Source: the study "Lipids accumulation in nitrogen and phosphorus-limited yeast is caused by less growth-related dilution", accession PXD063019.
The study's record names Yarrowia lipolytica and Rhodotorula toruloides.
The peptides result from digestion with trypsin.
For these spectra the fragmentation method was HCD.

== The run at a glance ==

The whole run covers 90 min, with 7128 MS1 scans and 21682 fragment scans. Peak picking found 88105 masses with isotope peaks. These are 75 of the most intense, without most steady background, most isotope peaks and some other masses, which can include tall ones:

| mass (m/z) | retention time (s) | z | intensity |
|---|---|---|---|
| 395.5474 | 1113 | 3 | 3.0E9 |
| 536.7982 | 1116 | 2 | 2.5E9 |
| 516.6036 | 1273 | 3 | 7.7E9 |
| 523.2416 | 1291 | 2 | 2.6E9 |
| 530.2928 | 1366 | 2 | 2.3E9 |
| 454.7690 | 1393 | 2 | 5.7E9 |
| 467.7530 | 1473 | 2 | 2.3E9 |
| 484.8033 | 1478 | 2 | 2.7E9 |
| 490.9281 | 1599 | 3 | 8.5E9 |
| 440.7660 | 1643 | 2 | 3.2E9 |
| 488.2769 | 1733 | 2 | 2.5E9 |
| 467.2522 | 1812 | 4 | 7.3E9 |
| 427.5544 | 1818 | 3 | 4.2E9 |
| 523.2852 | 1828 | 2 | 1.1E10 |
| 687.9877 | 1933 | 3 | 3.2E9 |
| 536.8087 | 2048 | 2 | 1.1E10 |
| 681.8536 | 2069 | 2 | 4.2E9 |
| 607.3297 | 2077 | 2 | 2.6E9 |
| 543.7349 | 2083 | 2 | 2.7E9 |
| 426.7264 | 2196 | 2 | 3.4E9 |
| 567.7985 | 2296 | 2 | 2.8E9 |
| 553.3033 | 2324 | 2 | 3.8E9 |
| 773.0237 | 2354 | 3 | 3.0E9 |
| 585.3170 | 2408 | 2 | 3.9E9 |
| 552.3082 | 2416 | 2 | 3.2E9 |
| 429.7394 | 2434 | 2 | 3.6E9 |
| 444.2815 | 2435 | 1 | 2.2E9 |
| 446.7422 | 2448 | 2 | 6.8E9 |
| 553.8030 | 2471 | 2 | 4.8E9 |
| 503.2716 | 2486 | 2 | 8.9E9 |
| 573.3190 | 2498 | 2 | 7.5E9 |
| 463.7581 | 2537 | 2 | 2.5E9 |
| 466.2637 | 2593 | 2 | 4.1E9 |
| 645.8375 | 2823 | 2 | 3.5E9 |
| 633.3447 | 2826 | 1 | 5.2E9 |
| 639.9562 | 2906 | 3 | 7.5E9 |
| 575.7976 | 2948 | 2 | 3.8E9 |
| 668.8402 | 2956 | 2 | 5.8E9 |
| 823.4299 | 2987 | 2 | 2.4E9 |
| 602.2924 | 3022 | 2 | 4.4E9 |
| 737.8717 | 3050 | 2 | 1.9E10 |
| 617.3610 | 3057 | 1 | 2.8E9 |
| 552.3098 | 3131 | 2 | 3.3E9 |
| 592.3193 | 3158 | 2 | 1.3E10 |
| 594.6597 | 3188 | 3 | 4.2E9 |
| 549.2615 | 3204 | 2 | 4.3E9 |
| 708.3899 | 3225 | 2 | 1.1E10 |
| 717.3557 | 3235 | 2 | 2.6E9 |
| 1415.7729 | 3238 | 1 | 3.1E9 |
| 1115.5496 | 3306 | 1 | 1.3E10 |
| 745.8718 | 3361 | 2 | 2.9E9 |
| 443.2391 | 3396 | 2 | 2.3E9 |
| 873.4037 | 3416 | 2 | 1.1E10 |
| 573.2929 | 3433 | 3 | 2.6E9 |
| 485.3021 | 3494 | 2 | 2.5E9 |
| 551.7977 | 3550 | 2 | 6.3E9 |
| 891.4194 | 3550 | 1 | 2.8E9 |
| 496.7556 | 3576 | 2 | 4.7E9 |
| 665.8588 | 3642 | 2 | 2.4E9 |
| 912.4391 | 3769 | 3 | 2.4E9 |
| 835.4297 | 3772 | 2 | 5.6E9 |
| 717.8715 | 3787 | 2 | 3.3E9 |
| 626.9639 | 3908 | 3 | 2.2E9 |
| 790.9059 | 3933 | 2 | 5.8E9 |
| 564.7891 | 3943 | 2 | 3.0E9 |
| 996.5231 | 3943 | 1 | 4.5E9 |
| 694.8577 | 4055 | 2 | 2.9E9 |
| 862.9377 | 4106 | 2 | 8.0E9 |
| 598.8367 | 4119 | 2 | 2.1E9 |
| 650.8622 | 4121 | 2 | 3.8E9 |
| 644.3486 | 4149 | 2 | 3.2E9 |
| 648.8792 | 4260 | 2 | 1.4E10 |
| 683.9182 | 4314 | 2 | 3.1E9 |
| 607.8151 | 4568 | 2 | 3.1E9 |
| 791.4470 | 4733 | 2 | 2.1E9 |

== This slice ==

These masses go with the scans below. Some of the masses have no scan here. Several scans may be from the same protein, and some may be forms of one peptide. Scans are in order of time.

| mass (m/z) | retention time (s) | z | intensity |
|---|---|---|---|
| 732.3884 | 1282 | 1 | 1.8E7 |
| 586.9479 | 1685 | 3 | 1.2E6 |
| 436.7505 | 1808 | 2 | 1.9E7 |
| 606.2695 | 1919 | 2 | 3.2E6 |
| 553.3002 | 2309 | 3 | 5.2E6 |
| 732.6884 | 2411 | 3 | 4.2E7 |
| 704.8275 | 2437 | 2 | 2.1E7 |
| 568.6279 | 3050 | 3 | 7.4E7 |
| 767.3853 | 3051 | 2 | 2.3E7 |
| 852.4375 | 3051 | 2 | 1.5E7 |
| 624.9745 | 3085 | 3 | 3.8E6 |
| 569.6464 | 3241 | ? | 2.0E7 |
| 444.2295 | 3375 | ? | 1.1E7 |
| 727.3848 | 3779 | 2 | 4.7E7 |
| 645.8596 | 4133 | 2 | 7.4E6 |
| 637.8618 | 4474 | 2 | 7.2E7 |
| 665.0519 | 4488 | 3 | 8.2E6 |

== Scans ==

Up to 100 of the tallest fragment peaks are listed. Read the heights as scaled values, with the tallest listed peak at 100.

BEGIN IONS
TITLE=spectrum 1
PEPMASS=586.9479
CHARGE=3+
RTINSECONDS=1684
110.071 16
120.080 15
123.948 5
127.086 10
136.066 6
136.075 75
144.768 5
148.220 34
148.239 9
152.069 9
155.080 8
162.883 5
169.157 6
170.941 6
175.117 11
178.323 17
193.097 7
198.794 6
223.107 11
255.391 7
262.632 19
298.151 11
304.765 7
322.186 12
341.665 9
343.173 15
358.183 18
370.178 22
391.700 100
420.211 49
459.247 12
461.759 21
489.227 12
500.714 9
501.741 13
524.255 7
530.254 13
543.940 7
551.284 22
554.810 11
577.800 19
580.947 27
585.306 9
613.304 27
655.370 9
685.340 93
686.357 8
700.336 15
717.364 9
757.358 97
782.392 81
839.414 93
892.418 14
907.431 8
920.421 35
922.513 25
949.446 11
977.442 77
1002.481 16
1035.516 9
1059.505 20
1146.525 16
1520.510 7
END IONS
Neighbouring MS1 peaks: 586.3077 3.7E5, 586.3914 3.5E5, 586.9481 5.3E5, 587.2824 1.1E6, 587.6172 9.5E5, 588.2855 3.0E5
Match: RSNPSASGYGPPEHFR [99%]
Protein: BY PROTMAP: gi|342319036|gb|EGU10988.1| Proteophosphoglycan ppg4 [Rhodotorula glutinis ATCC 204091] (FGENESH: predicted gene_14.71, A0A0K3CQA3)
Ion assignments: 391.70 y6++, 757.36 b8, 685.34 y5, 839.41 y7, 782.39 y6, 977.44 b10, 136.08 imm(Y), 420.21 y7++, 920.42 b9, 613.30 b6, 580.95 parent-H2O+++, 370.18 b8-H2O++, 1059.51 y9, 262.63 b5-H2O++, 358.18 b3, 1146.53 y10, 110.07 imm(H), 1002.48 y8, 700.34 b7, 343.17 y5++, 120.08 imm(F), 501.74 y8++, 530.25 y9++, 489.23 b10++, 459.25 y3, 322.19 y2, 175.12 y1, 298.15 b6-H2O++, 949.45 a10, 127.09 internal-GP-CO, 585.31 a6, 341.67 b7-H2O++, 155.08 internal-GP, 524.26 b5-H2O

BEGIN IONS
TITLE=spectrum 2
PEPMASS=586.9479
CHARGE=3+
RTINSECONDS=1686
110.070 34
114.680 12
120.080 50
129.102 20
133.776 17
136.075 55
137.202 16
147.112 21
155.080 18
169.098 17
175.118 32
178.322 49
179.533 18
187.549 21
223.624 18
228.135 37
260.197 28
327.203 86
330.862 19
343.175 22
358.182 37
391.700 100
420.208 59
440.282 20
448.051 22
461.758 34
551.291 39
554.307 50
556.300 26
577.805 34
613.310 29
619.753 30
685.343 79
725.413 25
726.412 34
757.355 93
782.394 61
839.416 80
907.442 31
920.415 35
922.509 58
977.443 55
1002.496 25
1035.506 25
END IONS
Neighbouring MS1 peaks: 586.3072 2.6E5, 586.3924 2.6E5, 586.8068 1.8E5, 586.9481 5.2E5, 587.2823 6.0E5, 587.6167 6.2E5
The same precursor as scan 1 and at about the same time. Recurring here: scan 1's b10, y1, y5, y5++, y6, y6++, y7 and y7++.
Match: RSNPSASGYGPPEHFR [90%]
Protein: BY PROTMAP: gi|342319036|gb|EGU10988.1| Proteophosphoglycan ppg4 [Rhodotorula glutinis ATCC 204091] (FGENESH: predicted gene_14.71, A0A0K3CQA3)
Ion assignments: 391.70 y6++, 757.36 b8, 839.42 y7, 685.34 y5, 782.39 y6, 420.21 y7++, 977.44 b10, 136.08 imm(Y), 120.08 imm(F), 358.18 b3, 920.42 b9, 110.07 imm(H), 175.12 y1, 613.31 b6, 343.18 y5++, 155.08 internal-GP

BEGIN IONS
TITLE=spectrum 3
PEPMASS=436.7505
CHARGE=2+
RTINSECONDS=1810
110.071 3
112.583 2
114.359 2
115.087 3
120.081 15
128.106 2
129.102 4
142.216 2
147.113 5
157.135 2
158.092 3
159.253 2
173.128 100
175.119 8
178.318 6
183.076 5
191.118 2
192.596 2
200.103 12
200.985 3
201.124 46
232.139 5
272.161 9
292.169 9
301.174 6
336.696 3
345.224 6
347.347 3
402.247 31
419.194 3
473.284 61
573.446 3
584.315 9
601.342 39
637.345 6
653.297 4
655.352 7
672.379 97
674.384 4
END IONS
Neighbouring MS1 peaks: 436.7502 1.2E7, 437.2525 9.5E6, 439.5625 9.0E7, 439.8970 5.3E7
Match: SLAQAGLGR [99%]
Protein: BY PROTMAP: gi|342319036|gb|EGU10988.1| Proteophosphoglycan ppg4 [Rhodotorula glutinis ATCC 204091] (FGENESH: predicted gene_14.71, A0A0K3CQA3)
Ion assignments: 173.13 a2, 672.38 y7, 473.28 y5, 201.12 b2, 601.34 y6, 402.25 y4, 200.10 internal-AQ, 272.16 b3, 584.32 y6-NH3, 175.12 y1, 655.35 y7-NH3, 301.17 y6++, 345.22 y3, 232.14 y2, 336.70 y7++, 158.09 y1-NH3

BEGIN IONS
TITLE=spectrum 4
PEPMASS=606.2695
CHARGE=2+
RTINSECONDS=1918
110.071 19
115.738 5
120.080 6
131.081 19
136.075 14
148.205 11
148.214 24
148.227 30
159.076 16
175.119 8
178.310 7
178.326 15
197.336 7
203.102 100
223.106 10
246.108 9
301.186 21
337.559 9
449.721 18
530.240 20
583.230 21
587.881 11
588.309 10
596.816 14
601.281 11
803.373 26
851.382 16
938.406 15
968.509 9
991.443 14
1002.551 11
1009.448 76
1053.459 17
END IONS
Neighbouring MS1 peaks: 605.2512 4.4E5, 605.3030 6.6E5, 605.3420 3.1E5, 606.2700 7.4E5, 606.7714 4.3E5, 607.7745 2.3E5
Match: SASYASSHFAPS [75%]
Protein: BY PROTMAP: gi|342319036|gb|EGU10988.1| Proteophosphoglycan ppg4 [Rhodotorula glutinis ATCC 204091] (FGENESH: predicted gene_14.71, A0A0K3CQA3), if the peptide is right
Ion assignments: 203.10 y2, 1009.45 b10, 803.37 y8, 110.07 imm(H), 131.08 a2, 1053.46 y10, 159.08 b2, 938.41 b9, 991.44 b10-H2O, 136.08 imm(Y), 246.11 b3, 120.08 imm(F)

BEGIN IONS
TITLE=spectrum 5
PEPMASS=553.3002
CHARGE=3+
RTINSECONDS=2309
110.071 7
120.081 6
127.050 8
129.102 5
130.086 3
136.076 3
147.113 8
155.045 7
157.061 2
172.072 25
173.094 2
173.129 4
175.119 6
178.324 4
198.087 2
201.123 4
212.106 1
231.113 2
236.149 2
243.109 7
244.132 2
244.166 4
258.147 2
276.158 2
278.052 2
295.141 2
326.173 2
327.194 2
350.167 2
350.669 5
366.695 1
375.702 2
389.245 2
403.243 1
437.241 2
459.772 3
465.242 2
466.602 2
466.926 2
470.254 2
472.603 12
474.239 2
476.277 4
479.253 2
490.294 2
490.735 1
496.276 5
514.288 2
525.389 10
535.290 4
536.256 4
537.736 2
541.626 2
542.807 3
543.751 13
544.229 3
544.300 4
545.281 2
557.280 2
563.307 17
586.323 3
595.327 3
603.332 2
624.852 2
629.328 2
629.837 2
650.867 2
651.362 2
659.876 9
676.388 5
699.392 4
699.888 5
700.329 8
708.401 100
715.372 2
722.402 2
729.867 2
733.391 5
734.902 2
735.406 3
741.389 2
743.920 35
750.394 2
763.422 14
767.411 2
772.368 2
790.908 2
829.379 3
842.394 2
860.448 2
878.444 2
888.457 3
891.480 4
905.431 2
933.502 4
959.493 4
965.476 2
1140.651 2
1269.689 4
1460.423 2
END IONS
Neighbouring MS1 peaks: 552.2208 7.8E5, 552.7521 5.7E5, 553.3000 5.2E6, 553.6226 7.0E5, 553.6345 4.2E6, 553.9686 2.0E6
Match: GNAPLRGTQSLSSIEK [99%]
Protein: Uncharacterized protein (AAT19DRAFT_13177, A0A2T0ADR8)
Ion assignments: 708.40 y13++, 743.92 y14++, 172.07 b2, 563.31 y5, 763.42 y7, 472.60 y13+++, 659.88 y12++, 147.11 y1, 155.05 b2-NH3, 243.11 b3, 129.10 y1-H2O, 676.39 y6, 699.89 y13-NH3++, 699.39 y13-H2O++, 476.28 y4, 173.13 internal-SL-CO, 201.12 internal-SL, 891.48 y8, 130.09 y1-NH3, 735.41 y14-NH3++, 651.36 y12-NH3++, 965.48 b10-NH3, 734.90 y14-H2O++, 276.16 y2, 603.33 y11++, 258.15 y2-H2O, 650.87 y12-H2O++, 878.44 b9-NH3, 750.39 b8-NH3, 767.41 b8, 437.24 y8-H2O++, 375.70 b8-NH3++, 389.25 y3

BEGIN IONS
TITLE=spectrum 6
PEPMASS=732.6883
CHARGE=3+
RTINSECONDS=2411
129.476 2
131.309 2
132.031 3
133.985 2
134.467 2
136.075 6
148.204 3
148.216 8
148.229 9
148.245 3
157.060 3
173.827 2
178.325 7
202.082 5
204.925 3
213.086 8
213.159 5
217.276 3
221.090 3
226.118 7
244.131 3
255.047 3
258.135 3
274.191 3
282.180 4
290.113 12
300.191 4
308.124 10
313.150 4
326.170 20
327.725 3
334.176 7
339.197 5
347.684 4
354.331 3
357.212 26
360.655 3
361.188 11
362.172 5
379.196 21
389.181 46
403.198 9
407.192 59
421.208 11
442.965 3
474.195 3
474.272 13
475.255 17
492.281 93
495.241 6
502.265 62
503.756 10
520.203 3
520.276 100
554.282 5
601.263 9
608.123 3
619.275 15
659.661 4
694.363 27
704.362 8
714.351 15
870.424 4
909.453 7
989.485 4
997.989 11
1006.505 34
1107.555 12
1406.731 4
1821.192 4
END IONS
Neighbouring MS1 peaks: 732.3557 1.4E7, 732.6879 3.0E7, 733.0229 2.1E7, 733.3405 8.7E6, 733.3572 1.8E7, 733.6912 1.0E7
Match: SNPSDSSLSTITPSQPSTPHR [90%]
Protein: Uncharacterized protein (AAT19DRAFT_13177, A0A2T0ADR8)
Ion assignments: 1006.51 y9, 694.36 y6, 1107.56 y10, 997.99 y19++, 503.76 y9++, 403.20 y7-NH3++, 909.45 y8, 495.24 y9-NH3++, 202.08 b2, 554.28 y10++, 989.49 y9-NH3, 347.68 y6++

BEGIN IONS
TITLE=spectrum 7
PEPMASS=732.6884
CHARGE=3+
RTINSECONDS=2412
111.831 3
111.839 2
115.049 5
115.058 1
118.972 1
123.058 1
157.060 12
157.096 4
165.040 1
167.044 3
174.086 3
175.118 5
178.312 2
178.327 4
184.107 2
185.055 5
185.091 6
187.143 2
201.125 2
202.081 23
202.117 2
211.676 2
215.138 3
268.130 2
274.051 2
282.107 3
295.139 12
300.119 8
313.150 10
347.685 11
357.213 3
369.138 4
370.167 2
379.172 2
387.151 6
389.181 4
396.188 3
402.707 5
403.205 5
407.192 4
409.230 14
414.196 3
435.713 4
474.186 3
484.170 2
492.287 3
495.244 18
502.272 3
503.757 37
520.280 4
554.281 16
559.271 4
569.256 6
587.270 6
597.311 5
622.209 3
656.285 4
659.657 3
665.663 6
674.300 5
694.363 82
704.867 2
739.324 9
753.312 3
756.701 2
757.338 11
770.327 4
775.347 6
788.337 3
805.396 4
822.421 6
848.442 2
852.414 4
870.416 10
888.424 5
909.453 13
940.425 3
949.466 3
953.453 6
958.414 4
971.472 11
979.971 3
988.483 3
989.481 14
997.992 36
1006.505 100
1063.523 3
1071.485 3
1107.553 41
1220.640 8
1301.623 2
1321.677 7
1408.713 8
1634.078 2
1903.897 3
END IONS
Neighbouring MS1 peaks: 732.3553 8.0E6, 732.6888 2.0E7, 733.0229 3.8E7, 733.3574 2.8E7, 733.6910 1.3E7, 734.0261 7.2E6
Same precursor as scan 6 and at about the same time. The peaks in common include that scan's y6, y6++, y8, y9, y9++, y10, y10++ and y19++.
Match: SNPSDSSLSTITPSQPSTPHR [99%]
Protein: Uncharacterized protein (AAT19DRAFT_13177, A0A2T0ADR8)
Ion assignments: 1006.51 y9, 694.36 y6, 1107.55 y10, 503.76 y9++, 997.99 y19++, 202.08 b2, 495.24 y9-NH3++, 554.28 y10++, 989.48 y9-NH3, 409.23 y3, 909.45 y8, 295.14 internal-PSQ-H2O, 347.69 y6++, 313.15 internal-PSQ, 1408.71 y13, 300.12 internal-PSD, 1220.64 y11, 1321.68 y12, 387.15 internal-PSDS, 665.66 y19+++, 587.27 internal-PSDSSL, 185.09 internal-PS, 822.42 y7, 175.12 y1, 403.21 y7-NH3++, 185.06 b2-NH3, 597.31 y5, 402.71 y7-H2O++, 369.14 b4-NH3, 770.33 b8-H2O, 805.40 y7-NH3, 157.10 internal-PS-CO, 958.41 b10-H2O, 174.09 a2, 414.20 internal-TPSQ, 215.14 internal-TI, 1071.49 b11-H2O, 788.34 b8, 282.11 b3-NH3, 474.19 internal-PSDSS, 949.47 y18++, 484.17 b5-NH3, 848.44 y16++, 704.87 y13++, 187.14 internal-TI-CO

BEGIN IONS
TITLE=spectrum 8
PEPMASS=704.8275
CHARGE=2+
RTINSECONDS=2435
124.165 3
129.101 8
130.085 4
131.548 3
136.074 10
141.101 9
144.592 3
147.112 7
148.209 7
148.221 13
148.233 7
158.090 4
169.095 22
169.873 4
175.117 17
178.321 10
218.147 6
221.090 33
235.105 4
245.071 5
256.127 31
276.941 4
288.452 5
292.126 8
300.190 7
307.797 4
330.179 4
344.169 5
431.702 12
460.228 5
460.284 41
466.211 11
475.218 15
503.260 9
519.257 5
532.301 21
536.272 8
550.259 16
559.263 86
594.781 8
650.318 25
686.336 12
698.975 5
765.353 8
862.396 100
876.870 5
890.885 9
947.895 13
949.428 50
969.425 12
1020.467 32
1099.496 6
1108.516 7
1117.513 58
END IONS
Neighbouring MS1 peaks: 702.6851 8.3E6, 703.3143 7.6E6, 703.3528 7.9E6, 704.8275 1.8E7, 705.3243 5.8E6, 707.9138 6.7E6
Match: YGAPASPDFGSSPR [99%]
Protein: BY PROTMAP: gi|342319036|gb|EGU10988.1| Proteophosphoglycan ppg4 [Rhodotorula glutinis ATCC 204091] (FGENESH: predicted gene_14.71, A0A0K3CQA3)
Ion assignments: 862.40 y8, 559.26 y11++, 1117.51 y11, 949.43 y9, 221.09 b2, 1020.47 y10, 256.13 internal-PAS, 650.32 y6, 169.10 internal-AP, 175.12 y1, 550.26 y11-H2O++, 475.22 y9++, 431.70 y8++, 466.21 y9-H2O++, 136.07 imm(Y), 141.10 internal-AP-CO, 594.78 y12++, 292.13 b3, 1099.50 y11-H2O, 158.09 y1-NH3

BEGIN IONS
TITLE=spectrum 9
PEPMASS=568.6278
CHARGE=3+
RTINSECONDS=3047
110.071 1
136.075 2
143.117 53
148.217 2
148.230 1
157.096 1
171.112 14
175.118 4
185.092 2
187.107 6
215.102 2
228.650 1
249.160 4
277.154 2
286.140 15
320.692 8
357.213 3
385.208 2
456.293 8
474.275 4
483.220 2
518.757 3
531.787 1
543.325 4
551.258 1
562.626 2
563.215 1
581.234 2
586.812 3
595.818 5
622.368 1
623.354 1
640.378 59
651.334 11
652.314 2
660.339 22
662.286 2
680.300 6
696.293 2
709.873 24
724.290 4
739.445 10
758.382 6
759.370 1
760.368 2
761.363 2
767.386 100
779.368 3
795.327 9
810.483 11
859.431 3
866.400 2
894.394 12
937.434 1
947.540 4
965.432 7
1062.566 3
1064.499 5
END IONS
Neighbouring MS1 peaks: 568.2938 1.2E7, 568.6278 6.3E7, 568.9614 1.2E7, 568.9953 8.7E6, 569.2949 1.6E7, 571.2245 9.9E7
Match: GLDVEQDHAVPSPLAR [99%]
Protein: BY PROTMAP: gi|342319036|gb|EGU10988.1| Proteophosphoglycan ppg4 [Rhodotorula glutinis ATCC 204091] (FGENESH: predicted gene_14.71, A0A0K3CQA3)
Ion assignments: 767.39 y14++, 640.38 y6, 143.12 a2, 709.87 y13++, 660.34 y12++, 286.14 b3, 171.11 b2, 894.39 b8, 810.48 y8, 651.33 y12-H2O++, 739.45 y7, 320.69 y6++, 456.29 y4, 965.43 b9, 758.38 y14-H2O++, 187.11 internal-DV-CO, 1064.50 b10, 595.82 y11++, 474.28 y9++, 947.54 y9, 543.33 y5, 175.12 y1, 586.81 y11-H2O++, 1062.57 y10, 357.21 a4, 215.10 internal-DV, 385.21 b4, 866.40 a8, 562.63 parent-H2O+++, 185.09 internal-PS, 483.22 b9++, 531.79 y10++, 228.65 y4++, 622.37 y6-H2O, 623.35 y6-NH3, 157.10 internal-PS-CO, 110.07 imm(H), 937.43 a9

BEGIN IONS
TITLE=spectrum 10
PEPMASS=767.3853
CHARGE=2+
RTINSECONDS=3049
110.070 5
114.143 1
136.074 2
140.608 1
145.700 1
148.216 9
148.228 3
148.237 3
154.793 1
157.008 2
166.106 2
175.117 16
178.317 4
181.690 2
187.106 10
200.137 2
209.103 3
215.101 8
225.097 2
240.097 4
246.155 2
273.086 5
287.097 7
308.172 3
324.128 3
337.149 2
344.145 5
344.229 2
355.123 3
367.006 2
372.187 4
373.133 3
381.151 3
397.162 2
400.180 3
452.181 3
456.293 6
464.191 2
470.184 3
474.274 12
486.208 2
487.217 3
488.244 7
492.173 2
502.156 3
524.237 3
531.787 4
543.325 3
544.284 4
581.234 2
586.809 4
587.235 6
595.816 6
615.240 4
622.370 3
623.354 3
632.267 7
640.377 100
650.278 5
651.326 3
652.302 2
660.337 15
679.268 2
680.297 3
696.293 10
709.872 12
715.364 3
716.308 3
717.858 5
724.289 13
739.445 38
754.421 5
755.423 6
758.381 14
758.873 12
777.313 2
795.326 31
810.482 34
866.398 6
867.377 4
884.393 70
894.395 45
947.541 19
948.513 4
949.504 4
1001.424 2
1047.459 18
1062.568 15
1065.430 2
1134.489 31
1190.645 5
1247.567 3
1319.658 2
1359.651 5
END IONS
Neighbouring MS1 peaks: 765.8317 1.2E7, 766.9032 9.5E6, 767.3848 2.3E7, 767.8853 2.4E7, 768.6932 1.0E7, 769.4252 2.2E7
Relative to scan 9, the neutral mass is about 170.11 Da lighter. The two peak together, so the shorter may have broken off the longer in the ion source. The peaks in common include scan 9's y8, y9, y9++, y10, y10++, y11++, y12++ and y13++. Shifted by that mass: scan 9's b4 to 215.10 (b2 here), b8 to 724.29 (b6 here), b9 to 795.33 (b7 here), b10 to 894.40 (b8 here).
Match: DVEQDHAVPSPLAR [99%]
Protein: BY PROTMAP: gi|342319036|gb|EGU10988.1| Proteophosphoglycan ppg4 [Rhodotorula glutinis ATCC 204091] (FGENESH: predicted gene_14.71, A0A0K3CQA3)
Ion assignments: 640.38 y6, 894.40 b8, 739.45 y7, 810.48 y8, 795.33 b7, 947.54 y9, 175.12 y1, 1062.57 y10, 660.34 y12++, 758.38 parent-H2O++, 724.29 b6, 758.87 parent-NH3++, 709.87 y13++, 474.27 y9++, 187.11 a2, 696.29 a6, 215.10 b2, 587.24 b5, 456.29 y4, 866.40 a8, 595.82 y11++, 344.15 b3, 110.07 imm(H), 1359.65 b13, 531.79 y10++, 586.81 y11-H2O++, 324.13 internal-DHA, 651.33 y12-H2O++, 373.13 internal-EQD, 355.12 internal-EQD-H2O, 487.22 b9-H2O++, 308.17 internal-HAV, 209.10 internal-HA, 543.33 y5, 622.37 y6-H2O, 381.15 internal-QDH, 623.35 y6-NH3, 1319.66 y12, 246.16 y2, 777.31 b7-H2O

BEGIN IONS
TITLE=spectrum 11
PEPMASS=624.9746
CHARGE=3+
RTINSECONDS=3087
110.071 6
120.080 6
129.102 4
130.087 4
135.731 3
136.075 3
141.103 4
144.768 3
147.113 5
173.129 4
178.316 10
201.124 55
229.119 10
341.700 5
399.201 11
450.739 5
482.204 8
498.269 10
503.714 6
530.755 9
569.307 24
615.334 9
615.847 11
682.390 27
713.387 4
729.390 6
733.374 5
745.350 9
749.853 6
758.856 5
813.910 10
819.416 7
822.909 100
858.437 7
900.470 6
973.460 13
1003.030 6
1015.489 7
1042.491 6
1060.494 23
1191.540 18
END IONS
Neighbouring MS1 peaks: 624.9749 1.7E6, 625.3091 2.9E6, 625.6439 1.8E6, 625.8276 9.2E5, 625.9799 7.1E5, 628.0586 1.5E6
Match: DISSRAVEDSMLAVHDK [99%]
Protein: Tubulin beta chain (RHTO0S_06e07888g, A0A061AWI8)
Ion assignments: 822.91 y15++, 201.12 a2, 682.39 y6, 569.31 y5, 1060.49 b10, 1191.54 b11, 973.46 b9, 399.20 y3, 229.12 b2, 498.27 y4, 813.91 y15-H2O++, 530.76 b10++, 858.44 b8, 1015.49 y9, 110.07 imm(H), 1042.49 b10-H2O, 900.47 y8, 729.39 b7, 147.11 y1, 450.74 y8++, 341.70 y6++, 129.10 y1-H2O, 130.09 y1-NH3

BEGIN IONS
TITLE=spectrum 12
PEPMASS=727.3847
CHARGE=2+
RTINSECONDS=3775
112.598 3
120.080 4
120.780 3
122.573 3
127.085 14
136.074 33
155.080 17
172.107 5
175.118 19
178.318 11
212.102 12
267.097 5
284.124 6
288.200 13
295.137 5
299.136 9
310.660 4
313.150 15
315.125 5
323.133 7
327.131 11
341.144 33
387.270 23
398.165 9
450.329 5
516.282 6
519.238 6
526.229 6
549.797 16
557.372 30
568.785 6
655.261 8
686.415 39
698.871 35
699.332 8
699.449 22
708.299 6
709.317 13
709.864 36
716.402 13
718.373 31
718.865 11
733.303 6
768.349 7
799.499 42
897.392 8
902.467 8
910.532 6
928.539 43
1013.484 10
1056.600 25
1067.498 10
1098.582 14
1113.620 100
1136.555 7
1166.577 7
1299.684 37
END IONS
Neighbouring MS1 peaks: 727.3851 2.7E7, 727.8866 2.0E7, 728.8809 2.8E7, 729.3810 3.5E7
Match: GPGEGQELEGIVLR [99%]
Protein: BY PROTMAP: gi|647395296|emb|CDR36603.1| RHTO0S02e04346g1_1 [Rhodosporidium toruloides] (FGENESH: predicted gene_8.364, A0A0K3CI53)
Ion assignments: 1113.62 y10, 928.54 y8, 799.50 y7, 686.42 y6, 1299.68 y12, 698.87 y13++, 341.14 b4, 718.37 parent-H2O++, 557.37 y5, 1056.60 y9, 387.27 y3, 175.12 y1, 155.08 b2, 313.15 a4, 127.09 a2, 288.20 y2, 212.10 b3, 718.87 parent-NH3++, 1067.50 b11, 398.17 b5, 897.39 b9, 655.26 b7, 323.13 b4-H2O, 768.35 b8, 910.53 y8-H2O, 284.12 internal-PGE, 526.23 b6

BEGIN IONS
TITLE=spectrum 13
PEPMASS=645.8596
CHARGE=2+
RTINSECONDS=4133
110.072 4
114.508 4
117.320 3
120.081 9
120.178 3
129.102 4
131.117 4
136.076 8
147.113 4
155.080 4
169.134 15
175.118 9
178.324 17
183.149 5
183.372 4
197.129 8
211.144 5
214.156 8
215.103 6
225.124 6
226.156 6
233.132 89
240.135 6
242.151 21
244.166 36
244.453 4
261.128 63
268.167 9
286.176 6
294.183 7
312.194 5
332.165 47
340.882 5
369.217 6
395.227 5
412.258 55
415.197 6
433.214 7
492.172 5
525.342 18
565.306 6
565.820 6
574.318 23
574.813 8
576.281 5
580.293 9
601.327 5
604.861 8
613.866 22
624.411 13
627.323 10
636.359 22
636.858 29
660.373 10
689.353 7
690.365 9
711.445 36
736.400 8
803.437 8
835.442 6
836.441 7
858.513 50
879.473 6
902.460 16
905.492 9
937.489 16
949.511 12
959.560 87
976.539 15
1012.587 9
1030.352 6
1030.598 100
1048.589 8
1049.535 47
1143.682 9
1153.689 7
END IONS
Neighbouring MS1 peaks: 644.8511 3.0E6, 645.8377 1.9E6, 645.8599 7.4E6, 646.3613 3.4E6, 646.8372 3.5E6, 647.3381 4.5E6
Match: M(+15.99)LATFSVLPAPK [99%]
Protein: Tubulin beta chain (RHTO0S_06e07888g, A0A061AWI8)
Ion assignments: 1030.60 y10, 233.13 a2, 959.56 y9, 261.13 b2, 412.26 y4, 858.51 y8, 332.17 b3, 711.45 y7, 244.17 y2, 636.86 parent-H2O++, 613.87 parent-CH4SO++, 525.34 y5, 624.41 y6, 120.08 imm(F), 268.17 b3-CH4SO, 1143.68 y11, 1012.59 y10-H2O, 197.13 b2-CH4SO, 433.21 b4, 286.18 internal-LAT, 369.22 b4-CH4SO, 879.47 b8, 226.16 y2-H2O, 395.23 y4-NH3, 183.15 internal-LP-CO, 211.14 internal-LP, 147.11 y1, 129.10 y1-H2O

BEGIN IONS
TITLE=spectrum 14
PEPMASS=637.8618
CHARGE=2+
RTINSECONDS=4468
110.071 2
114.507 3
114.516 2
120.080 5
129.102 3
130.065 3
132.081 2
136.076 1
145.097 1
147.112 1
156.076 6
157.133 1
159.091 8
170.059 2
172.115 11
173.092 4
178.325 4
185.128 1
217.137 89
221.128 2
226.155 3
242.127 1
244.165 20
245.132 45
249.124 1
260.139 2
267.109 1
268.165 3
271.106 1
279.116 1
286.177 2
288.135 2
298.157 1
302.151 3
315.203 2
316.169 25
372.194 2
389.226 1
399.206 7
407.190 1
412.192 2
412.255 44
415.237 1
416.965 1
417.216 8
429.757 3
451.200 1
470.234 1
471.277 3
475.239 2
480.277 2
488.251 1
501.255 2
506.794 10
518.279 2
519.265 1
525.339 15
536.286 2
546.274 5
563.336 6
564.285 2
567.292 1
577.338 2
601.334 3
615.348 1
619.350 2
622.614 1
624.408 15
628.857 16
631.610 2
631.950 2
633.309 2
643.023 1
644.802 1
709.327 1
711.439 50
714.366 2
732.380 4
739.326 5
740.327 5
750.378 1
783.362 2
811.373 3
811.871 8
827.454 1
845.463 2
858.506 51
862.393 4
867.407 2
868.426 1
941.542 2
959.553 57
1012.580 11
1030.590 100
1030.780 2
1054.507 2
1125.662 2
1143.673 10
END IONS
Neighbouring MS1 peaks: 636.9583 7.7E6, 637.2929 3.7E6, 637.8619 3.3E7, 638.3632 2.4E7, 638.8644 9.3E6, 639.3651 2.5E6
Against scan 13, the neutral mass is about 16.00 Da lighter. The peaks in common include scan 13's y4, y5, y6, y7, y8, y9, y10 and y11. Shifted by that mass: that scan's b2 to 245.13, b3 to 316.17, b4 to 417.22.
Match: MLATFSVLPAPK [99%]
Protein: Tubulin beta chain (RHTO0S_06e07888g, A0A061AWI8)
Ion assignments: 1030.59 y10, 217.14 a2, 959.55 y9, 858.51 y8, 711.44 y7, 245.13 b2, 412.26 y4, 316.17 b3, 244.17 y2, 628.86 parent-H2O++, 525.34 y5, 624.41 y6, 1012.58 y10-H2O, 1143.67 y11, 506.79 y10-H2O++, 417.22 b4, 399.21 b4-H2O, 563.34 y11-H2O++, 546.27 b5-H2O, 120.08 imm(F), 173.09 internal-AT, 732.38 b7-H2O, 129.10 y1-H2O, 268.17 internal-LAT-H2O, 471.28 y9-H2O++, 226.16 y2-H2O, 429.76 y8++, 315.20 y3, 286.18 internal-LAT, 845.46 b8-H2O, 221.13 internal-TF-CO, 941.54 y9-H2O, 564.29 b5, 633.31 b6-H2O, 536.29 a5, 1125.66 y11-H2O, 480.28 y9++, 145.10 internal-AT-CO, 750.38 b7, 298.16 b3-H2O, 407.19 internal-ATFS, 185.13 internal-LA, 147.11 y1, 249.12 internal-TF, 157.13 internal-LA-CO

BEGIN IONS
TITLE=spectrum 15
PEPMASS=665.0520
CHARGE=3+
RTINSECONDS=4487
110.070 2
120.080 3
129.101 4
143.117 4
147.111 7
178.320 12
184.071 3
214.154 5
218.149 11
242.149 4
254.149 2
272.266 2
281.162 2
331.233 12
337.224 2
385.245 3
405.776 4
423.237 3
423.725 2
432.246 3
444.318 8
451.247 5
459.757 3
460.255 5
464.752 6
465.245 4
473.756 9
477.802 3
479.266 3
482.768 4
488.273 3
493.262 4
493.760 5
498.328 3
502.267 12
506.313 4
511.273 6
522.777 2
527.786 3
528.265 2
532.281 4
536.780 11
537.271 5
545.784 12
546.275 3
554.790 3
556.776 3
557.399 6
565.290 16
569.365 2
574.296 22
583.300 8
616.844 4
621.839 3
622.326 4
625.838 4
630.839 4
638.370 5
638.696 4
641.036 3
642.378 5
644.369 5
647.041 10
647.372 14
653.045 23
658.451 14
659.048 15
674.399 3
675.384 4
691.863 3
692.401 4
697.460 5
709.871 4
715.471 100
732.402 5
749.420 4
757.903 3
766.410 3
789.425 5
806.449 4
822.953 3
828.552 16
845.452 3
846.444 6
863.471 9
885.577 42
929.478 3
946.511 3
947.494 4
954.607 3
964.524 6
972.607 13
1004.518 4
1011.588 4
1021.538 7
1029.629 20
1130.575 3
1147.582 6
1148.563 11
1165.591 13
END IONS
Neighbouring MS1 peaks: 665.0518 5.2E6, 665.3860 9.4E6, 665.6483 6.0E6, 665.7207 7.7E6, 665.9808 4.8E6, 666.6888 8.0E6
Match: QLIHSLGGGTGSGLGTLLLAK [99%]
Protein: Tubulin beta chain (RHTO0S_06e07888g, A0A061AWI8)
Ion assignments: 715.47 y7, 885.58 y9, 574.30 b13-H2O++, 1029.63 y11, 828.55 y8, 659.05 parent-H2O+++, 658.45 y6, 972.61 y10, 1165.59 b13, 331.23 y3, 545.78 b12-H2O++, 502.27 b11-H2O++, 218.15 y2, 1148.56 b13-NH3, 473.76 b10-H2O++, 863.47 b9, 444.32 y4, 583.30 b13++, 147.11 y1, 1021.54 b11, 846.44 b9-NH3, 557.40 y5, 511.27 b11++, 964.52 b10, 1147.58 b13-H2O, 214.15 a2, 789.43 b8-NH3, 697.46 y7-H2O, 732.40 b7-NH3, 947.49 b10-NH3, 482.77 b10++, 749.42 b7, 675.38 b6-NH3, 405.78 y8-H2O++, 1004.52 b11-NH3, 506.31 y11-H2O++, 129.10 y1-H2O, 692.40 b6, 630.84 b14-H2O++, 709.87 b16-H2O++, 806.45 b8, 242.15 b2, 477.80 y10-H2O++, 946.51 b10-H2O, 845.45 b9-H2O, 423.24 b9-H2O++, 385.25 internal-LGTL, 674.40 b6-H2O, 822.95 b18-H2O++, 546.28 b12-NH3++, 554.79 b12++, 766.41 b17-H2O++, 954.61 y10-H2O, 110.07 imm(H), 423.73 b9-NH3++, 337.22 b3-H2O, 281.16 b5-H2O++

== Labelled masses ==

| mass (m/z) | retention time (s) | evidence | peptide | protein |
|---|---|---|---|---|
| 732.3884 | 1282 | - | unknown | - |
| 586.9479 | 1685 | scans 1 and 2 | RSNPSASGYGPPEHFR | BY PROTMAP: gi|342319036|gb|EGU10988.1| Proteophosphoglycan ppg4 [Rhodotorula glutinis ATCC 204091] (A0A0K3CQA3) |
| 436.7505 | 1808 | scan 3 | SLAQAGLGR | BY PROTMAP: gi|342319036|gb|EGU10988.1| Proteophosphoglycan ppg4 [Rhodotorula glutinis ATCC 204091] (A0A0K3CQA3) |
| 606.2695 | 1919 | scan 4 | SASYASSHFAPS (uncertain) | BY PROTMAP: gi|342319036|gb|EGU10988.1| Proteophosphoglycan ppg4 [Rhodotorula glutinis ATCC 204091] (A0A0K3CQA3), if the peptide is right |
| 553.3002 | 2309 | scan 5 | GNAPLRGTQSLSSIEK | Uncharacterized protein (A0A2T0ADR8) |
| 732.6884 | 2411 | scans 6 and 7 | SNPSDSSLSTITPSQPSTPHR | Uncharacterized protein (A0A2T0ADR8) |
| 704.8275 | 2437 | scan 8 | YGAPASPDFGSSPR | BY PROTMAP: gi|342319036|gb|EGU10988.1| Proteophosphoglycan ppg4 [Rhodotorula glutinis ATCC 204091] (A0A0K3CQA3) |
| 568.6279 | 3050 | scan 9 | GLDVEQDHAVPSPLAR | BY PROTMAP: gi|342319036|gb|EGU10988.1| Proteophosphoglycan ppg4 [Rhodotorula glutinis ATCC 204091] (A0A0K3CQA3) |
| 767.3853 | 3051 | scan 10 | DVEQDHAVPSPLAR | BY PROTMAP: gi|342319036|gb|EGU10988.1| Proteophosphoglycan ppg4 [Rhodotorula glutinis ATCC 204091] (A0A0K3CQA3) |
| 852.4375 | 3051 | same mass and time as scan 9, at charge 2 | GLDVEQDHAVPSPLAR | BY PROTMAP: gi|342319036|gb|EGU10988.1| Proteophosphoglycan ppg4 [Rhodotorula glutinis ATCC 204091] (A0A0K3CQA3) |
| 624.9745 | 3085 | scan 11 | DISSRAVEDSMLAVHDK | Tubulin beta chain (A0A061AWI8) |
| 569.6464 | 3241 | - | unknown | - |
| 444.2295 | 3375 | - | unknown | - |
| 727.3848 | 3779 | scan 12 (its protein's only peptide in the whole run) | GPGEGQELEGIVLR | BY PROTMAP: gi|647395296|emb|CDR36603.1| RHTO0S02e04346g1_1 [Rhodosporidium toruloides] (A0A0K3CI53) (rests on one peptide) |
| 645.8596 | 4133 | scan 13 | M(+15.99)LATFSVLPAPK | Tubulin beta chain (A0A061AWI8) |
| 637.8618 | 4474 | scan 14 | MLATFSVLPAPK | Tubulin beta chain (A0A061AWI8) |
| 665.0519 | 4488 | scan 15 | QLIHSLGGGTGSGLGTLLLAK | Tubulin beta chain (A0A061AWI8) |

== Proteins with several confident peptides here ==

- Scans 1, 2, 3, 8, 9 and 10: 5 peptides of BY PROTMAP: gi|342319036|gb|EGU10988.1| Proteophosphoglycan ppg4 [Rhodotorula glutinis ATCC 204091] (FGENESH: predicted gene_14.71, A0A0K3CQA3). These scans cover residues 209-224, 406-414, 581-596 and 1068-1081 of its 1700 residues. Scan 4 may belong here too.
- Scans 5, 6 and 7: 2 peptides of Uncharacterized protein (AAT19DRAFT_13177, A0A2T0ADR8). These scans cover residues 71-86 and 454-474 of its 1405 residues.
- Scans 11, 13, 14 and 15: 3 peptides of Tubulin beta chain (RHTO0S_06e07888g, A0A061AWI8). These scans cover residues 135-155, 164-175 and 322-338 of its 451 residues.